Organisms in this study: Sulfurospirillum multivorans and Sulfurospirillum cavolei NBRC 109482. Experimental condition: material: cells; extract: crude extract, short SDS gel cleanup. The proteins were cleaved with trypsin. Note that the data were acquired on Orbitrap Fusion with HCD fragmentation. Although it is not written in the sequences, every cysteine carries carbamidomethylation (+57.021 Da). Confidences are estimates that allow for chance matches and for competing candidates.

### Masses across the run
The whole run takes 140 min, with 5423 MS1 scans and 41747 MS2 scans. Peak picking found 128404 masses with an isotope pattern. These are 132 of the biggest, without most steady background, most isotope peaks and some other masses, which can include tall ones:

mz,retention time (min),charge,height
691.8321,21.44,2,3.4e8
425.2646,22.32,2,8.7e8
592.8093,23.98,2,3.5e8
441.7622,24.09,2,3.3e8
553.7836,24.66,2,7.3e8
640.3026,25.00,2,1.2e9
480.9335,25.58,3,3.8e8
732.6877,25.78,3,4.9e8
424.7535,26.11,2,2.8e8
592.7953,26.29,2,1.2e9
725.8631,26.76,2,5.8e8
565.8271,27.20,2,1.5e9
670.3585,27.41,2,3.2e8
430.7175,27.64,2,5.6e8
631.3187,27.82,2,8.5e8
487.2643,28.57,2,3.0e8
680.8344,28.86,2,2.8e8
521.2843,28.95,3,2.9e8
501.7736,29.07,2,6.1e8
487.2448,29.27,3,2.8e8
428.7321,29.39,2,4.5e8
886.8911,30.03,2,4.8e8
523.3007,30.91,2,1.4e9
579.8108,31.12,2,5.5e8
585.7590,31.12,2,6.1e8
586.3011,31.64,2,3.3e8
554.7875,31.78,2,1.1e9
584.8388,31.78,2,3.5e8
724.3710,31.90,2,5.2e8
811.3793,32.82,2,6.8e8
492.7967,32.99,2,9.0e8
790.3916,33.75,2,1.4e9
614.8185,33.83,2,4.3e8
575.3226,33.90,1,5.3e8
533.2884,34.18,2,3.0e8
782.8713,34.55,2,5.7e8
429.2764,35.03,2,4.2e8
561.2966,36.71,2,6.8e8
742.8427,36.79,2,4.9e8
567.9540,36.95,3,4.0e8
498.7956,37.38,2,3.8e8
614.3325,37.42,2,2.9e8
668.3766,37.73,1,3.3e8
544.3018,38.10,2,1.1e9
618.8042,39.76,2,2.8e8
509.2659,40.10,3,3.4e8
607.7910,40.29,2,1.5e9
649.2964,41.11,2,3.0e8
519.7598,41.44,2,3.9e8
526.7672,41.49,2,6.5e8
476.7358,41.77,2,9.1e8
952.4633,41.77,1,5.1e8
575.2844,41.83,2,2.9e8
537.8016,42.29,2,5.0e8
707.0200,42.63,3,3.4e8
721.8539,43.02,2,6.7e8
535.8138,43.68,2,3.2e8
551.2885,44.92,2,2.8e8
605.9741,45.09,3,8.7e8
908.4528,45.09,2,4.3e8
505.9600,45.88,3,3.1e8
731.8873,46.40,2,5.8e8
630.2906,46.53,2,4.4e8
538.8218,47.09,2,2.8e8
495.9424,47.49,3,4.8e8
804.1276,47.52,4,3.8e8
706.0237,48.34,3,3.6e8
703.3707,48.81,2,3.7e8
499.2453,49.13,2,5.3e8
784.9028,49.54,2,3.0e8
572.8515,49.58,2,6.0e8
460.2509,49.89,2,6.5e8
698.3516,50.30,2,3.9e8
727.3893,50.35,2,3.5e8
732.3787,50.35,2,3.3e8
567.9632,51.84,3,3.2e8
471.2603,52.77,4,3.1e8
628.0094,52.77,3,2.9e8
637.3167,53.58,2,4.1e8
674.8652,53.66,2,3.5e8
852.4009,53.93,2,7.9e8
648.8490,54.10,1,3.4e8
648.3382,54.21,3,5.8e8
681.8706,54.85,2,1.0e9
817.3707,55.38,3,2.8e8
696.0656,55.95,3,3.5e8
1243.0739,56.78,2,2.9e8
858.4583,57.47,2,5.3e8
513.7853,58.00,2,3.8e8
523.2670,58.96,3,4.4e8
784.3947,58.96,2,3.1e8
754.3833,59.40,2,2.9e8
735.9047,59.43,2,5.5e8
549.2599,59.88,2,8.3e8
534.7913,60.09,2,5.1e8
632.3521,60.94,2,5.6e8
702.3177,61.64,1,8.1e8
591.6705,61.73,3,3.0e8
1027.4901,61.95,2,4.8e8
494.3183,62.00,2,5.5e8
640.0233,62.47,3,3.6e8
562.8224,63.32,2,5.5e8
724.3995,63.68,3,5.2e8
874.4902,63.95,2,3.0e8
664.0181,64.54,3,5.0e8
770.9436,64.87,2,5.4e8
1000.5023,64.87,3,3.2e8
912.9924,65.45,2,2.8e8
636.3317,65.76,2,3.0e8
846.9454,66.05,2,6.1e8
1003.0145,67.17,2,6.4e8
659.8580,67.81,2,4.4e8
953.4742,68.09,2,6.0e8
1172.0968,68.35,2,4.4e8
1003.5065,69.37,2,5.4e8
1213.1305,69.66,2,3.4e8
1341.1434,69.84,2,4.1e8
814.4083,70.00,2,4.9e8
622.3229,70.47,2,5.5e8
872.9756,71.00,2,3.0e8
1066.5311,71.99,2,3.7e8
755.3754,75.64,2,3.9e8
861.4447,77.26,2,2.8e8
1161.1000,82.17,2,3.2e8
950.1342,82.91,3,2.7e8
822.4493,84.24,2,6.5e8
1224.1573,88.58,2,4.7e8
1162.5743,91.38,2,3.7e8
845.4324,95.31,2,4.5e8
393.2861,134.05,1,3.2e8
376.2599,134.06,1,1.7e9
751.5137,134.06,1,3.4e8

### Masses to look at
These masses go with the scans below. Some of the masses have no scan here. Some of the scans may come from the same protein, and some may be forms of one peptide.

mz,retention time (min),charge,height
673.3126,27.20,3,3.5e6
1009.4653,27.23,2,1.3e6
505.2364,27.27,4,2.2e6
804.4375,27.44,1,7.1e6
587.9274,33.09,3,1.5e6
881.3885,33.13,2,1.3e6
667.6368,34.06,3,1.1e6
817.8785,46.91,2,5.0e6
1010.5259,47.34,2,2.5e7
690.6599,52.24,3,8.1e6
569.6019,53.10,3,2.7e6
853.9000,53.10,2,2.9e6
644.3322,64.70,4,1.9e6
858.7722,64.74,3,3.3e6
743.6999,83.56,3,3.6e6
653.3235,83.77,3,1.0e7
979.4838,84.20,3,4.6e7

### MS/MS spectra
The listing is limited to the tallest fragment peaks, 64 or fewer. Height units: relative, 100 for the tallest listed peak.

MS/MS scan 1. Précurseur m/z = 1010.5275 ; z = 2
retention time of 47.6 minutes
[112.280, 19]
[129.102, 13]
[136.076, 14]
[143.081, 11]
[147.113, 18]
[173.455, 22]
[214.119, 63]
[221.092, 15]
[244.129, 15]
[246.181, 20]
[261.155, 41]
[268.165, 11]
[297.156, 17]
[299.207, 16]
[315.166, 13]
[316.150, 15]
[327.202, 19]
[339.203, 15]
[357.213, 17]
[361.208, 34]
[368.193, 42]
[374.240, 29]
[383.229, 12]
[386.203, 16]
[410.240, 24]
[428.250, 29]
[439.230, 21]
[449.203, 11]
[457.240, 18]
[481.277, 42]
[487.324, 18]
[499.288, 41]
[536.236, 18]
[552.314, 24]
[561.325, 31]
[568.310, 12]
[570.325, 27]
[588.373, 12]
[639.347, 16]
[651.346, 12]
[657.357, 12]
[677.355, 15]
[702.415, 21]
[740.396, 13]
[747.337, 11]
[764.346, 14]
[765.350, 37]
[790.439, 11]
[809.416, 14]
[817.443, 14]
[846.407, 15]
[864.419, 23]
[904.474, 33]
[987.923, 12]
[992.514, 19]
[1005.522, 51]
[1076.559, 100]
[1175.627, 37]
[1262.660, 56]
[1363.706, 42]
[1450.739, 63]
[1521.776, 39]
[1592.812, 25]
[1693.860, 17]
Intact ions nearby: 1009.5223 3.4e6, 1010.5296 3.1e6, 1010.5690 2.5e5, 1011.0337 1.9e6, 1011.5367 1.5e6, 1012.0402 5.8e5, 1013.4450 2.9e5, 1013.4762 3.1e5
First choice: AAALTAASTSVATSDNTLINK
Posterior probability: 0.99
Also possible: n/a
Explained peaks: 147.113 -> y1 +K, 261.155 -> y2 +N, 374.240 -> y3 +I, 487.324 -> y4 +L, 588.373 -> y5 +T, 702.415 -> y6 +N, 817.443 -> y7 +D, 904.474 -> y8 +S, 1005.522 -> y9 +T, 1076.559 -> y10 +A, 1175.627 -> y11 +V, 1262.660 -> y12 +S, 1363.706 -> y13 +T, 1450.739 -> y14 +S, 1521.776 -> y15 +A, 1592.812 -> y16 +A, 1693.860 -> y17 +T, 143.081 -> b2 +AA, 214.119 -> b3 +A, 327.202 -> b4 +L, 428.250 -> b5 +T, 499.288 -> b6 +A, 570.325 -> b7 +A, 657.357 -> b8 +S, 129.102 -> y1-H2O, 244.129 -> y2-NH3, 357.213 -> y3-NH3, 410.240 -> b5-H2O, 481.277 -> b6-H2O, 552.314 -> b7-H2O, 639.347 -> b8-H2O, 740.396 -> b9-H2O, 299.207 -> a4

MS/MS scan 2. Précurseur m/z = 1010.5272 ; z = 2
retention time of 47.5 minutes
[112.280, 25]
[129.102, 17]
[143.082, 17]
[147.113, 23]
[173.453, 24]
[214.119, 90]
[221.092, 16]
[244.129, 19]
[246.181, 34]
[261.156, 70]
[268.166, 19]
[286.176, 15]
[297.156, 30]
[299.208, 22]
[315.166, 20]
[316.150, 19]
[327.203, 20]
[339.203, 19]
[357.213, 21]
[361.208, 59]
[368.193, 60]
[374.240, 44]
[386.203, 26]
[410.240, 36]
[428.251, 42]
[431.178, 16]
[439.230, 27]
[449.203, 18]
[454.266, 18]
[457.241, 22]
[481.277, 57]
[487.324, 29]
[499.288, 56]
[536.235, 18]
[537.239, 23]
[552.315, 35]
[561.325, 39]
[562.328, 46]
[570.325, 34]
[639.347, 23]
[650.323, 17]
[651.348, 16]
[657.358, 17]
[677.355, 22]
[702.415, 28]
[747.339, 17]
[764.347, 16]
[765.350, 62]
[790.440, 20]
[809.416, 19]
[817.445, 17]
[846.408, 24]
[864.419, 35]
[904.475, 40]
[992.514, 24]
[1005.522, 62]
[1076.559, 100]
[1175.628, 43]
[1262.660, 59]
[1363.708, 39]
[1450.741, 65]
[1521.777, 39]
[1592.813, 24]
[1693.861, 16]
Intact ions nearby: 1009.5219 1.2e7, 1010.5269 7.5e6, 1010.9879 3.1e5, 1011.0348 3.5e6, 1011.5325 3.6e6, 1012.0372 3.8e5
The same precursor as scan 1 and at about the same time. Recurring here: that scan's y10, y11, y12, y13, y14, y15, y16 and y17.
First choice: AAALTAASTSVATSDNTLINK
Posterior probability: 0.90
Also possible: n/a
Explained peaks: 147.113 -> y1 +K, 261.156 -> y2 +N, 374.240 -> y3 +I, 487.324 -> y4 +L, 702.415 -> y6 +NT, 817.445 -> y7 +D, 904.475 -> y8 +S, 1005.522 -> y9 +T, 1076.559 -> y10 +A, 1175.628 -> y11 +V, 1262.660 -> y12 +S, 1363.708 -> y13 +T, 1450.741 -> y14 +S, 1521.777 -> y15 +A, 1592.813 -> y16 +A, 1693.861 -> y17 +T, 143.082 -> b2 +AA, 214.119 -> b3 +A, 327.203 -> b4 +L, 428.251 -> b5 +T, 499.288 -> b6 +A, 570.325 -> b7 +A, 657.358 -> b8 +S, 129.102 -> y1-H2O, 244.129 -> y2-NH3, 357.213 -> y3-NH3, 410.240 -> b5-H2O, 481.277 -> b6-H2O, 552.315 -> b7-H2O, 639.347 -> b8-H2O, 299.208 -> a4, 268.166 -> internal-ALT-H2O, 286.176 -> internal-ALT

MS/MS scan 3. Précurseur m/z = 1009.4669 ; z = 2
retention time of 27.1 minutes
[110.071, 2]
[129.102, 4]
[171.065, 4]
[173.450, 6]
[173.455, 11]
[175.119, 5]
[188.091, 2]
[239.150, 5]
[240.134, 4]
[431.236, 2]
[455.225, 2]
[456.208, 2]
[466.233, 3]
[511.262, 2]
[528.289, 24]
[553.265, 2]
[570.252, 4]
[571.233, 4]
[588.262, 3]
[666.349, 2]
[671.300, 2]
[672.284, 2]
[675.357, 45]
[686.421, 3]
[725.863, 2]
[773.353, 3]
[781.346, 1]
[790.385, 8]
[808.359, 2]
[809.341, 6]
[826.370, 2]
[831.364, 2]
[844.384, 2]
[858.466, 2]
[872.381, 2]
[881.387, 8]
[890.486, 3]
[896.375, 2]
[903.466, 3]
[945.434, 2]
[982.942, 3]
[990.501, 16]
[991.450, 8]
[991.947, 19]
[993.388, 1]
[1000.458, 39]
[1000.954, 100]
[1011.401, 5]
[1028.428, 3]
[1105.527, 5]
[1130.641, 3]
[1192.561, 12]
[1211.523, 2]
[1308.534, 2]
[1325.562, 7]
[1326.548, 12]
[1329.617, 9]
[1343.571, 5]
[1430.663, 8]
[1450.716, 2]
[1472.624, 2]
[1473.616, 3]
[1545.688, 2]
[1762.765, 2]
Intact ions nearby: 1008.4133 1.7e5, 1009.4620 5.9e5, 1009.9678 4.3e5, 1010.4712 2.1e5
First choice: QKTDDTHSDSIDFPQQR
Posterior probability: 0.99
Also possible: n/a
Explained peaks: 175.119 -> y1 +R, 431.236 -> y3 +QQ, 528.289 -> y4 +P, 675.357 -> y5 +F, 790.385 -> y6 +D, 903.466 -> y7 +I, 990.501 -> y8 +S, 1105.527 -> y9 +D, 553.265 -> y9++, 1192.561 -> y10 +S, 1329.617 -> y11 +H, 1430.663 -> y12 +T, 1545.688 -> y13 +D, 773.353 -> y13++, 881.387 -> y15++ +TD, 945.434 -> y16++ +K, 588.262 -> b5, 826.370 -> b7 +TH, 1028.428 -> b9 +SD, 1343.571 -> b12 +SID, 672.284 -> b12++, 511.262 -> y4-NH3, 872.381 -> y15-H2O++, 239.150 -> b2-H2O, 240.134 -> b2-NH3, 455.225 -> b4-H2O, 456.208 -> b4-NH3, 570.252 -> b5-H2O, 571.233 -> b5-NH3, 671.300 -> b6-H2O, 808.359 -> b7-H2O, 809.341 -> b7-NH3, 896.375 -> b8-NH3, 1011.401 -> b9-NH3, 1211.523 -> b11-NH3, 1325.562 -> b12-H2O, 1326.548 -> b12-NH3, 1472.624 -> b13-H2O, 1473.616 -> b13-NH3, 1000.458 -> parent-H2O++, 1000.954 -> parent-NH3++, 110.071 -> imm. H

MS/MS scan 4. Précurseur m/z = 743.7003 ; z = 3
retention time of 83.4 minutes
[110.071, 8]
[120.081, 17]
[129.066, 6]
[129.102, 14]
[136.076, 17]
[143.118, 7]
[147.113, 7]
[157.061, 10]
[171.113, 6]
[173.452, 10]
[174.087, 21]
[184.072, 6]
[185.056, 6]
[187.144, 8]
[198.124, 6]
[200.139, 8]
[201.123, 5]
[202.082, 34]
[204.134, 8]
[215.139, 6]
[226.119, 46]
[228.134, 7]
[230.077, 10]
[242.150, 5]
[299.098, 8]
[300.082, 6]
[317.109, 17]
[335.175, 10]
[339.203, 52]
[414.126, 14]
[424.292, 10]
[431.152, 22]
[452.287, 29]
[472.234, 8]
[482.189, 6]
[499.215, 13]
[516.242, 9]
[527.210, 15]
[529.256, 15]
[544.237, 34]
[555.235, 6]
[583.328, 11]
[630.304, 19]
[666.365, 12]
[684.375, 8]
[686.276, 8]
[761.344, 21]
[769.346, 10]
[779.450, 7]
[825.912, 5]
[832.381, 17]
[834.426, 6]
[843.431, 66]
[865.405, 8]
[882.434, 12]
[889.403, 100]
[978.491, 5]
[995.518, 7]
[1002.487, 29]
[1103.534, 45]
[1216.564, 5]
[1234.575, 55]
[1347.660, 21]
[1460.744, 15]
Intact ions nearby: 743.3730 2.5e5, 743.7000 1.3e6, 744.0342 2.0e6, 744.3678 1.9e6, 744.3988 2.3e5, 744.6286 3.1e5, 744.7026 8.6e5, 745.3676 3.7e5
First choice: NSDNLPQLIMTIGAMTGHMGK
Posterior probability: 0.99
Also possible: n/a
Explained peaks: 147.113 -> y1 +K, 204.134 -> y2 +G, 335.175 -> y3 +M, 472.234 -> y4 +H, 529.256 -> y5 +G, 630.304 -> y6 +T, 761.344 -> y7 +M, 832.381 -> y8 +A, 889.403 -> y9 +G, 1002.487 -> y10 +I, 1103.534 -> y11 +T, 1234.575 -> y12 +M, 1347.660 -> y13 +I, 1460.744 -> y14 +L, 843.431 -> y16++ +PQ, 202.082 -> b2 +NS, 317.109 -> b3 +D, 431.152 -> b4 +N, 544.237 -> b5 +L, 769.346 -> b7 +PQ, 882.434 -> b8 +L, 995.518 -> b9 +I, 129.102 -> y1-H2O, 1216.564 -> y12-H2O, 834.426 -> y16-H2O++, 184.072 -> b2-H2O, 185.056 -> b2-NH3, 299.098 -> b3-H2O, 300.082 -> b3-NH3, 414.126 -> b4-NH3, 527.210 -> b5-NH3, 865.405 -> b8-NH3, 978.491 -> b9-NH3, 174.087 -> a2, 516.242 -> a5, 129.066 -> internal-GA, 143.118 -> internal-IG-CO, 171.113 -> internal-IG, 187.144 -> internal-TI-CO, 198.124 -> internal-PQ-CO, 200.139 -> internal-NL-CO, 215.139 -> internal-TI, 226.119 -> internal-PQ, 228.134 -> internal-NL, 230.077 -> internal-DN, 242.150 -> internal-QL, 339.203 -> internal-LPQ, 452.287 -> internal-LPQL, 583.328 -> internal-PQLIM, 684.375 -> internal-PQLIMT, 110.071 -> imm. H

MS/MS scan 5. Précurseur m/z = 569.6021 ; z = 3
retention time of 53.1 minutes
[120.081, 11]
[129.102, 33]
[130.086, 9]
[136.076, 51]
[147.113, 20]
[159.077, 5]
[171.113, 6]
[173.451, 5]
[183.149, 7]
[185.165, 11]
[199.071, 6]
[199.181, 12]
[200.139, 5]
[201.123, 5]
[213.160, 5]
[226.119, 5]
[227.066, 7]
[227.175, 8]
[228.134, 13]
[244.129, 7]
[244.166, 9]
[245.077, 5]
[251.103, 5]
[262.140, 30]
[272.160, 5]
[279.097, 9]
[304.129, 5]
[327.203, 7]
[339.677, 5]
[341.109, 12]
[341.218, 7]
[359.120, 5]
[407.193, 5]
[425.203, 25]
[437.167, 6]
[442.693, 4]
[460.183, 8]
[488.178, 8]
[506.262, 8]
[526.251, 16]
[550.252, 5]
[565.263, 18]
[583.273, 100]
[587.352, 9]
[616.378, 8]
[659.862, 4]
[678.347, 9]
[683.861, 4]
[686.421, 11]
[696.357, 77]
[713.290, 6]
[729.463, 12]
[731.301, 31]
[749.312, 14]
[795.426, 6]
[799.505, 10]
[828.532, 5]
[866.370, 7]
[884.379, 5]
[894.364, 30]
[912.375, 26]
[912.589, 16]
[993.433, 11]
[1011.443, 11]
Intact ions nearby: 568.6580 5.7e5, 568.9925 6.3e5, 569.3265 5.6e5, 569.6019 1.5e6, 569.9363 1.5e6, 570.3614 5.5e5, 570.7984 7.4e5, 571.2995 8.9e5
First choice: EDNFKDYVLGTYDK
Posterior probability: 0.99
Also possible: n/a
Explained peaks: 147.113 -> y1 +K, 262.140 -> y2 +D, 425.203 -> y3 +Y, 526.251 -> y4 +T, 583.273 -> y5 +G, 696.357 -> y6 +L, 795.426 -> y7 +V, 245.077 -> b2 +ED, 359.120 -> b3 +N, 749.312 -> b6 +FKD, 912.375 -> b7 +Y, 1011.443 -> b8 +V, 129.102 -> y1-H2O, 130.086 -> y1-NH3, 244.129 -> y2-H2O, 407.193 -> y3-H2O, 565.263 -> y5-H2O, 678.347 -> y6-H2O, 339.677 -> y6-H2O++, 227.066 -> b2-H2O, 341.109 -> b3-H2O, 488.178 -> b4-H2O, 731.301 -> b6-H2O, 894.364 -> b7-H2O, 993.433 -> b8-H2O, 884.379 -> a7, 159.077 -> internal-GT, 171.113 -> internal-LG, 185.165 -> internal-VL-CO, 213.160 -> internal-VL, 251.103 -> internal-DY-CO, 272.160 -> internal-LGT, 279.097 -> internal-DY, 437.167 -> internal-GTYD, 506.262 -> internal-KDYV, 120.081 -> imm. F, 136.076 -> imm. Y

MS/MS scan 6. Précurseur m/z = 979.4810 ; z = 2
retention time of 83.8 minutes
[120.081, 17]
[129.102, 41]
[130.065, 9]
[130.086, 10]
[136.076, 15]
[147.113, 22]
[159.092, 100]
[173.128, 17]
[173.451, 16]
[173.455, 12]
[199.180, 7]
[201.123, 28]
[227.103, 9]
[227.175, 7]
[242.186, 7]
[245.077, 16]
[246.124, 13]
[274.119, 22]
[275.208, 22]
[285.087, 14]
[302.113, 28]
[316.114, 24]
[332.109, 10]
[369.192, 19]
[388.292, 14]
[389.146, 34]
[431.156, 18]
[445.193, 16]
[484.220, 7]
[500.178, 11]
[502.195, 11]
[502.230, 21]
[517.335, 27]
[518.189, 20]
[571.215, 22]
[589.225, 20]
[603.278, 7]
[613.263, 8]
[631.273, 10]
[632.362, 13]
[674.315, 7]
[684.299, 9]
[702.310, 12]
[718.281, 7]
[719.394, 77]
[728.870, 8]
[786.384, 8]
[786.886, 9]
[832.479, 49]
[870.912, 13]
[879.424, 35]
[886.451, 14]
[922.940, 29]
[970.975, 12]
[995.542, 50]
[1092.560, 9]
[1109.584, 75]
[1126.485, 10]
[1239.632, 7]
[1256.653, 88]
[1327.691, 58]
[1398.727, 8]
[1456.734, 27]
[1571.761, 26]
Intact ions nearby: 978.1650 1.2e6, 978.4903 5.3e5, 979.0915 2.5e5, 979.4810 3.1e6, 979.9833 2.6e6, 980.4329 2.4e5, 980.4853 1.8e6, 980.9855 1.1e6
First choice: ISWDEAFNYISDELKK
Posterior probability: 0.99
Also possible: n/a
Explained peaks: 147.113 -> y1 +K, 275.208 -> y2 +K, 388.292 -> y3 +L, 517.335 -> y4 +E, 632.362 -> y5 +D, 719.394 -> y6 +S, 832.479 -> y7 +I, 995.542 -> y8 +Y, 1109.584 -> y9 +N, 1256.653 -> y10 +F, 1327.691 -> y11 +A, 1456.734 -> y12 +E, 728.870 -> y12++, 1571.761 -> y13 +D, 786.384 -> y13++, 879.424 -> y14++ +W, 922.940 -> y15++ +S, 201.123 -> b2 +IS, 502.230 -> b4 +WD, 631.273 -> b5 +E, 702.310 -> b6 +A, 1126.485 -> b9 +FNY, 129.102 -> y1-H2O, 130.086 -> y1-NH3, 1092.560 -> y9-NH3, 1239.632 -> y10-NH3, 870.912 -> y14-NH3++, 369.192 -> b3-H2O, 484.220 -> b4-H2O, 613.263 -> b5-H2O, 684.299 -> b6-H2O, 173.128 -> a2, 603.278 -> a5, 674.315 -> a6, 970.975 -> parent-NH3++, 242.186 -> internal-LK, 245.077 -> internal-DE, 246.124 -> internal-SW-CO, 274.119 -> internal-SW, 302.113 -> internal-WD, 316.114 -> internal-DEA, 332.109 -> internal-SDE, 389.146 -> internal-SWD, 431.156 -> internal-WDE, 445.193 -> internal-ISDE, 502.195 -> internal-WDEA, 518.189 -> internal-SWDE, 120.081 -> imm. F, 136.076 -> imm. Y, 159.092 -> imm. W, 786.886 -> y13++ 13C

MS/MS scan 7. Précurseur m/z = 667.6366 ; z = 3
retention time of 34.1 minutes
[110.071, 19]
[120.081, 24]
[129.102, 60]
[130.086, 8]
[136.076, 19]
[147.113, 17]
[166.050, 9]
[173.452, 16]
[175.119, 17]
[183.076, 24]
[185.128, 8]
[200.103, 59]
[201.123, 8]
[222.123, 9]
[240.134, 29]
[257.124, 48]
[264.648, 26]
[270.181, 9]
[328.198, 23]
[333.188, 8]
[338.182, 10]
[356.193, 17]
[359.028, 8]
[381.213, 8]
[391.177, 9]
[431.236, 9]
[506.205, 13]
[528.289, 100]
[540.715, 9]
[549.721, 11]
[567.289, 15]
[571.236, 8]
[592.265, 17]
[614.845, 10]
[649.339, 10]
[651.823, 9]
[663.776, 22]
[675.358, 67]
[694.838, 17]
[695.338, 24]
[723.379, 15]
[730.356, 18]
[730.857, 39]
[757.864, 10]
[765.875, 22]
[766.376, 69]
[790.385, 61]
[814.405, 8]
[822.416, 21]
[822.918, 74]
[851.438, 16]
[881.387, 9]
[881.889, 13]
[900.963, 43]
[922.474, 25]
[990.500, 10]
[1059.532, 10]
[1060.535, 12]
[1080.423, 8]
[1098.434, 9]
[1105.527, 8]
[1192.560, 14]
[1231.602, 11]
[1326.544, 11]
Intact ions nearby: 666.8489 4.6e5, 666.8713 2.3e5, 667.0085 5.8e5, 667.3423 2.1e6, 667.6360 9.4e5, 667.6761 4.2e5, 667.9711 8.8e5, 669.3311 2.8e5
Compared with scan 3, the neutral mass is about 17.03 Da lighter. Shared peaks include that scan's y3, y4, y5, y6, y8, y9, y10 and y15++. Moved by the same mass, divided by the ion's charge: that scan's b5 to 571.236, b12 to 1326.544, b12++ to 663.776.
First choice: (pyro)-QKTDDTHSDSIDFPQQR
Posterior probability: 0.99
Also possible: n/a
Explained peaks: 175.119 -> y1 +R, 431.236 -> y3 +QQ, 528.289 -> y4 +P, 264.648 -> y4++, 675.358 -> y5 +F, 338.182 -> y5++, 790.385 -> y6 +D, 990.500 -> y8 +SI, 1105.527 -> y9 +D, 1192.560 -> y10 +S, 881.387 -> y15++, 240.134 -> b2 +(pyro)-QK, 571.236 -> b5 +TDD, 506.205 -> b9++, 1098.434 -> b10 +S, 549.721 -> b10++, 1326.544 -> b12 +ID, 663.776 -> b12++, 222.123 -> b2-H2O, 1080.423 -> b10-H2O, 540.715 -> b10-H2O++, 110.071 -> imm. H, 120.081 -> imm. F, 881.889 -> y15++ 13C

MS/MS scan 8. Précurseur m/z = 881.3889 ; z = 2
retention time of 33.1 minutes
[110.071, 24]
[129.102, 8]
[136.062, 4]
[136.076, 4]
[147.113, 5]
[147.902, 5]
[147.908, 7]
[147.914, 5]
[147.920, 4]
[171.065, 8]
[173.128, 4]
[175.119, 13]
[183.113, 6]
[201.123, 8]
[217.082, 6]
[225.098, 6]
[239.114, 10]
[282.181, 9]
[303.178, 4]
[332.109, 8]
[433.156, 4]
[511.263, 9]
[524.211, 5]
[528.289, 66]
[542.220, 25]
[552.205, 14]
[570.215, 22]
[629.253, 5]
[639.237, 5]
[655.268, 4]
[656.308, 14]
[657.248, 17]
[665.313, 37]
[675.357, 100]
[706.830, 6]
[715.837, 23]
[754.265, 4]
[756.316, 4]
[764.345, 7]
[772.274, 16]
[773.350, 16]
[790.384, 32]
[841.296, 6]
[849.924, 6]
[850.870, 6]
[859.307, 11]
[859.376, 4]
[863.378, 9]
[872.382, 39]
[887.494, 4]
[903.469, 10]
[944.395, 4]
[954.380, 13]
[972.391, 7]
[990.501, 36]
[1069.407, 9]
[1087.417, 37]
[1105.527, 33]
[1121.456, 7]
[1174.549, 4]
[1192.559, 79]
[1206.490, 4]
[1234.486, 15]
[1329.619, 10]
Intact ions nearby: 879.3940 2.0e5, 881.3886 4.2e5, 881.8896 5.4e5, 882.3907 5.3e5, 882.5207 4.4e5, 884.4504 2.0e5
Compared with scan 3, the neutral mass is about 256.16 Da lighter. The peaks in common include that scan's y5, y6, y7, y8, y9, y10, y11 and y13++. Shifted by that mass: scan 3's b5 to 332.109 (b3 here), b7 to 570.215 (b5 here), b9 to 772.274 (b7 here), b12 to 1087.417 (b10 here).
First choice: TDDTHSDSIDFPQQR
Posterior probability: 0.99
Also possible: n/a
Explained peaks: 175.119 -> y1 +R, 303.178 -> y2 +Q, 528.289 -> y4 +PQ, 675.357 -> y5 +F, 790.384 -> y6 +D, 903.469 -> y7 +I, 990.501 -> y8 +S, 1105.527 -> y9 +D, 1192.559 -> y10 +S, 1329.619 -> y11 +H, 665.313 -> y11++, 715.837 -> y12++ +T, 773.350 -> y13++ +D, 217.082 -> b2 +TD, 332.109 -> b3 +D, 433.156 -> b4 +T, 570.215 -> b5 +H, 657.248 -> b6 +S, 772.274 -> b7 +D, 859.307 -> b8 +S, 972.391 -> b9 +I, 1087.417 -> b10 +D, 1234.486 -> b11 +F, 511.263 -> y4-NH3, 1174.549 -> y10-H2O, 656.308 -> y11-H2O++, 706.830 -> y12-H2O++, 764.345 -> y13-H2O++, 552.205 -> b5-H2O, 639.237 -> b6-H2O, 754.265 -> b7-H2O, 841.296 -> b8-H2O, 954.380 -> b9-H2O, 1069.407 -> b10-H2O, 542.220 -> a5, 629.253 -> a6, 944.395 -> a9, 1206.490 -> a11, 872.382 -> parent-H2O++, 173.128 -> internal-SI-CO, 183.113 -> internal-SI-H2O, 201.123 -> internal-SI, 225.098 -> internal-HS, 239.114 -> internal-TH, 110.071 -> imm. H

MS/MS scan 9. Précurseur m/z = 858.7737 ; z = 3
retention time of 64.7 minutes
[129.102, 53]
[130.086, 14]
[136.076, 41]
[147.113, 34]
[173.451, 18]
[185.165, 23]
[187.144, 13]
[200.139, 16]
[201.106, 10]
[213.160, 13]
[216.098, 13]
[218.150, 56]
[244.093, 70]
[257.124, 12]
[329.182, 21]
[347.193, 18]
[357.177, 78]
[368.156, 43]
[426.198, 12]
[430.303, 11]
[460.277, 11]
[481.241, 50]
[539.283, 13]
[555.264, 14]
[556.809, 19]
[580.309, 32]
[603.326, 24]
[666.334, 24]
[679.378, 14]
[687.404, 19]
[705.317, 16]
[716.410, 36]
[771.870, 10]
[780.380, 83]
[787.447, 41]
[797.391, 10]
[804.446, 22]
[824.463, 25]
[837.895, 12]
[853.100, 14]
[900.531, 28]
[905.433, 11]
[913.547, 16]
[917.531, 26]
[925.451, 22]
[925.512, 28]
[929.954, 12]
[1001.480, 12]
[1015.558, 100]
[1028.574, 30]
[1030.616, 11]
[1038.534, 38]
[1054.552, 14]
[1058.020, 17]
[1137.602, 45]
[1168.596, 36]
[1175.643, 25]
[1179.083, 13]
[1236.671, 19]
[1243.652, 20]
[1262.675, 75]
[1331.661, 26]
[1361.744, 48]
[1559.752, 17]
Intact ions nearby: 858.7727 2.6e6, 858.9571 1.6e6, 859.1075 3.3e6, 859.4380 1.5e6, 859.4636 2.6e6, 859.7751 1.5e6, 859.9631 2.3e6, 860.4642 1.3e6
First choice: KAGAQFIAIDPMYNETHNLLEAK
Posterior probability: 0.99
Also possible: n/a
Explained peaks: 147.113 -> y1 +K, 218.150 -> y2 +A, 347.193 -> y3 +E, 460.277 -> y4 +L, 687.404 -> y6 +NL, 824.463 -> y7 +H, 925.512 -> y8 +T, 1054.552 -> y9 +E, 1168.596 -> y10 +N, 1331.661 -> y11 +Y, 666.334 -> y11++, 1559.752 -> y13 +PM, 780.380 -> y13++, 837.895 -> y14++ +D, 929.954 -> y16++ +AI, 200.139 -> b2 +KA, 603.326 -> b6, 716.410 -> b7 +I, 787.447 -> b8 +A, 900.531 -> b9 +I, 1015.558 -> b10 +D, 556.809 -> b11++ +P, 1243.652 -> b12 +M, 1001.480 -> b18++, 1058.020 -> b19++ +L, 1179.083 -> b21++ +LE, 129.102 -> y1-H2O, 130.086 -> y1-NH3, 329.182 -> y3-H2O, 771.870 -> y13-NH3++, 853.100 -> parent-NH3+++, 257.124 -> internal-GAQ, 368.156 -> internal-ETH, 136.076 -> imm. Y
Further peaks fit a co-eluting peptide: NEIVSFDAQNGILAVK, 2+, precursor 859.46. Ions: 244.093 -> b2, 357.177 -> b3, 430.303 -> y4, 913.547 -> y9, 1028.574 -> y10, 1175.643 -> y11, 1262.675 -> y12, 1361.744 -> y13

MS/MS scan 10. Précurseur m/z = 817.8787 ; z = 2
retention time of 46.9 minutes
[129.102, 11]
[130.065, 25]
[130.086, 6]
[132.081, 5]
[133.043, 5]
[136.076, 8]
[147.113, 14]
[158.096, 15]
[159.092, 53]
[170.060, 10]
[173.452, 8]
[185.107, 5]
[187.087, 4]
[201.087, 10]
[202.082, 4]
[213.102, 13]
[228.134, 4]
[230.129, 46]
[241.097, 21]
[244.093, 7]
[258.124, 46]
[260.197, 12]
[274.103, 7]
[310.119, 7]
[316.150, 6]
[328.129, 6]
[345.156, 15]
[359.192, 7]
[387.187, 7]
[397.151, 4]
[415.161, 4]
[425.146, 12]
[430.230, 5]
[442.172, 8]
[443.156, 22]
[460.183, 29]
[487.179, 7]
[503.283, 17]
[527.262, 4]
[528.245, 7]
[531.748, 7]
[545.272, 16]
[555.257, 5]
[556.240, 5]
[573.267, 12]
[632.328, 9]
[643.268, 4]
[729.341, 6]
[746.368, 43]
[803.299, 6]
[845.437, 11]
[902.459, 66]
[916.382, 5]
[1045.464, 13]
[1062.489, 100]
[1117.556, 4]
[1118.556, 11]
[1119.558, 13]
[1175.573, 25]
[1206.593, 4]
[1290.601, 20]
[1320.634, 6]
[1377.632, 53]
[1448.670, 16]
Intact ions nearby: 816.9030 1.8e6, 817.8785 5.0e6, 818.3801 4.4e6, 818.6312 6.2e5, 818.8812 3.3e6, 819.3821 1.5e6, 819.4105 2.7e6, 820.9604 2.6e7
First choice: WASDICGVNENEIK
Posterior probability: 0.99
Also possible: n/a
Explained peaks: 147.113 -> y1 +K, 260.197 -> y2 +I, 503.283 -> y4 +NE, 632.328 -> y5 +E, 746.368 -> y6 +N, 845.437 -> y7 +V, 902.459 -> y8 +G, 1062.489 -> y9 +C, 531.748 -> y9++, 1175.573 -> y10 +I, 1290.601 -> y11 +D, 1377.632 -> y12 +S, 1448.670 -> y13 +A, 258.124 -> b2 +WA, 345.156 -> b3 +S, 460.183 -> b4 +D, 573.267 -> b5 +I, 129.102 -> y1-H2O, 130.086 -> y1-NH3, 729.341 -> y6-NH3, 1045.464 -> y9-NH3, 442.172 -> b4-H2O, 555.257 -> b5-H2O, 230.129 -> a2, 545.272 -> a5, 244.093 -> internal-NE, 274.103 -> internal-ASD, 316.150 -> internal-SDI, 387.187 -> internal-ASDI, 487.179 -> internal-NENE, 133.043 -> imm. C(cam), 159.092 -> imm. W

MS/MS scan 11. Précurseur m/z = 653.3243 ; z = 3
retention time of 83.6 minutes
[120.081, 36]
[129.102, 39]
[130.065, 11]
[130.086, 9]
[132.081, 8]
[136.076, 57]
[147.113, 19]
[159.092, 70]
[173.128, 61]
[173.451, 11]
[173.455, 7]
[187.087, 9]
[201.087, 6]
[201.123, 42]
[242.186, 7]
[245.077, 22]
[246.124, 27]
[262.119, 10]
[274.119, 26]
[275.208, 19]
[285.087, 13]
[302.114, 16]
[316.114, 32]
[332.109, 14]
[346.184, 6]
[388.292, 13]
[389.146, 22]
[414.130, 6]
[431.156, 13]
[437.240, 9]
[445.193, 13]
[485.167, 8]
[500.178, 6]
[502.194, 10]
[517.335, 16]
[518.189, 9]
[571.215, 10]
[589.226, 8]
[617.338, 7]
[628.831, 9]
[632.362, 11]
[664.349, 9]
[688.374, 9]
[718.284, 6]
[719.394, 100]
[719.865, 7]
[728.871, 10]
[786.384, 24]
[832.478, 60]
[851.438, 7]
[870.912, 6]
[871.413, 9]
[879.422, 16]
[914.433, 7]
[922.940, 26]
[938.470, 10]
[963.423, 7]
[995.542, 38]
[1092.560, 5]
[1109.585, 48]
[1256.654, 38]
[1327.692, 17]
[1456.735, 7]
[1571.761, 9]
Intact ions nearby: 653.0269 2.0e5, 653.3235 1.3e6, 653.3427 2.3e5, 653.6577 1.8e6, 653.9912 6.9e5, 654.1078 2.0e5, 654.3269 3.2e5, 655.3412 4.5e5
The same neutral mass as scan 6, at another charge and at about the same time. Recurring here: that scan's y10, y11, y12, y12++, y13, y13++, y14++ and y15++.
First choice: ISWDEAFNYISDELKK
Posterior probability: 0.99
Also possible: n/a
Explained peaks: 147.113 -> y1 +K, 275.208 -> y2 +K, 388.292 -> y3 +L, 517.335 -> y4 +E, 632.362 -> y5 +D, 719.394 -> y6 +S, 832.478 -> y7 +I, 995.542 -> y8 +Y, 1109.585 -> y9 +N, 1256.654 -> y10 +F, 628.831 -> y10++, 1327.692 -> y11 +A, 664.349 -> y11++, 1456.735 -> y12 +E, 728.871 -> y12++, 1571.761 -> y13 +D, 786.384 -> y13++, 879.422 -> y14++ +W, 922.940 -> y15++ +S, 201.123 -> b2 +IS, 963.423 -> b8, 129.102 -> y1-H2O, 130.086 -> y1-NH3, 1092.560 -> y9-NH3, 719.865 -> y12-H2O++, 870.912 -> y14-NH3++, 914.433 -> y15-NH3++, 173.128 -> a2, 201.087 -> internal-EA, 242.186 -> internal-LK, 245.077 -> internal-DE, 246.124 -> internal-SW-CO, 262.119 -> internal-FN, 274.119 -> internal-SW, 302.114 -> internal-WD, 316.114 -> internal-DEA, 332.109 -> internal-SDE, 389.146 -> internal-SWD, 431.156 -> internal-WDE, 445.193 -> internal-ISDE, 502.194 -> internal-WDEA, 518.189 -> internal-SWDE, 120.081 -> imm. F, 136.076 -> imm. Y, 159.092 -> imm. W, 871.413 -> y14-NH3++ 13C

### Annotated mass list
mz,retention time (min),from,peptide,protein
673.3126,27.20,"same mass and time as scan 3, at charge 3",QKTDDTHSDSIDFPQQR,"Molybdopterin oxidoreductase, chain A (A0AA86AIZ4)"
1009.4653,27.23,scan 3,QKTDDTHSDSIDFPQQR,"Molybdopterin oxidoreductase, chain A (A0AA86AIZ4)"
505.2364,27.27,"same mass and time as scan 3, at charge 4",QKTDDTHSDSIDFPQQR,"Molybdopterin oxidoreductase, chain A (A0AA86AIZ4)"
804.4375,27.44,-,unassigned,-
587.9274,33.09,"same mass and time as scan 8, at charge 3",TDDTHSDSIDFPQQR,"Molybdopterin oxidoreductase, chain A (A0AA86AIZ4)"
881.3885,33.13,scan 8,TDDTHSDSIDFPQQR,"Molybdopterin oxidoreductase, chain A (A0AA86AIZ4)"
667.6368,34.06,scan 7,(pyro)-QKTDDTHSDSIDFPQQR,"Molybdopterin oxidoreductase, chain A (A0AA86AIZ4)"
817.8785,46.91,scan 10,WASDICGVNENEIK,"Molybdopterin oxidoreductase, chain A (A0AA86AIZ4)"
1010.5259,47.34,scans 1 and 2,AAALTAASTSVATSDNTLINK,"Molybdopterin oxidoreductase, chain A (A0AA86AIZ4)"
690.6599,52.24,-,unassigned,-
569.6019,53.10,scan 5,EDNFKDYVLGTYDK,"Molybdopterin oxidoreductase, chain A (A0AA86AIZ4)"
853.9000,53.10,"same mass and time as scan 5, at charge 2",EDNFKDYVLGTYDK,"Molybdopterin oxidoreductase, chain A (A0AA86AIZ4)"
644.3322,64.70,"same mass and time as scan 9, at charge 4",KAGAQFIAIDPMYNETHNLLEAK,"Molybdopterin oxidoreductase, chain A (A0AA86AIZ4)"
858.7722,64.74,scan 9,KAGAQFIAIDPMYNETHNLLEAK,"Molybdopterin oxidoreductase, chain A (A0AA86AIZ4)"
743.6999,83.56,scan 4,NSDNLPQLIMTIGAMTGHMGK,"Molybdopterin oxidoreductase, chain A (A0AA86AIZ4)"
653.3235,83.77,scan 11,ISWDEAFNYISDELKK,"Molybdopterin oxidoreductase, chain A (A0AA86AIZ4)"
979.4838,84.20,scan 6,ISWDEAFNYISDELKK,"Molybdopterin oxidoreductase, chain A (A0AA86AIZ4)"

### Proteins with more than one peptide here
- Scans 1, 2, 3, 4, 5, 6, 7, 8, 9, 10 and 11: 8 peptides of Molybdopterin oxidoreductase, chain A (SMUL_0274, A0AA86AIZ4). These scans cover residues 22-42, 84-100, 145-160, 260-282, 338-351, 358-371 and 396-416 of its 881 residues.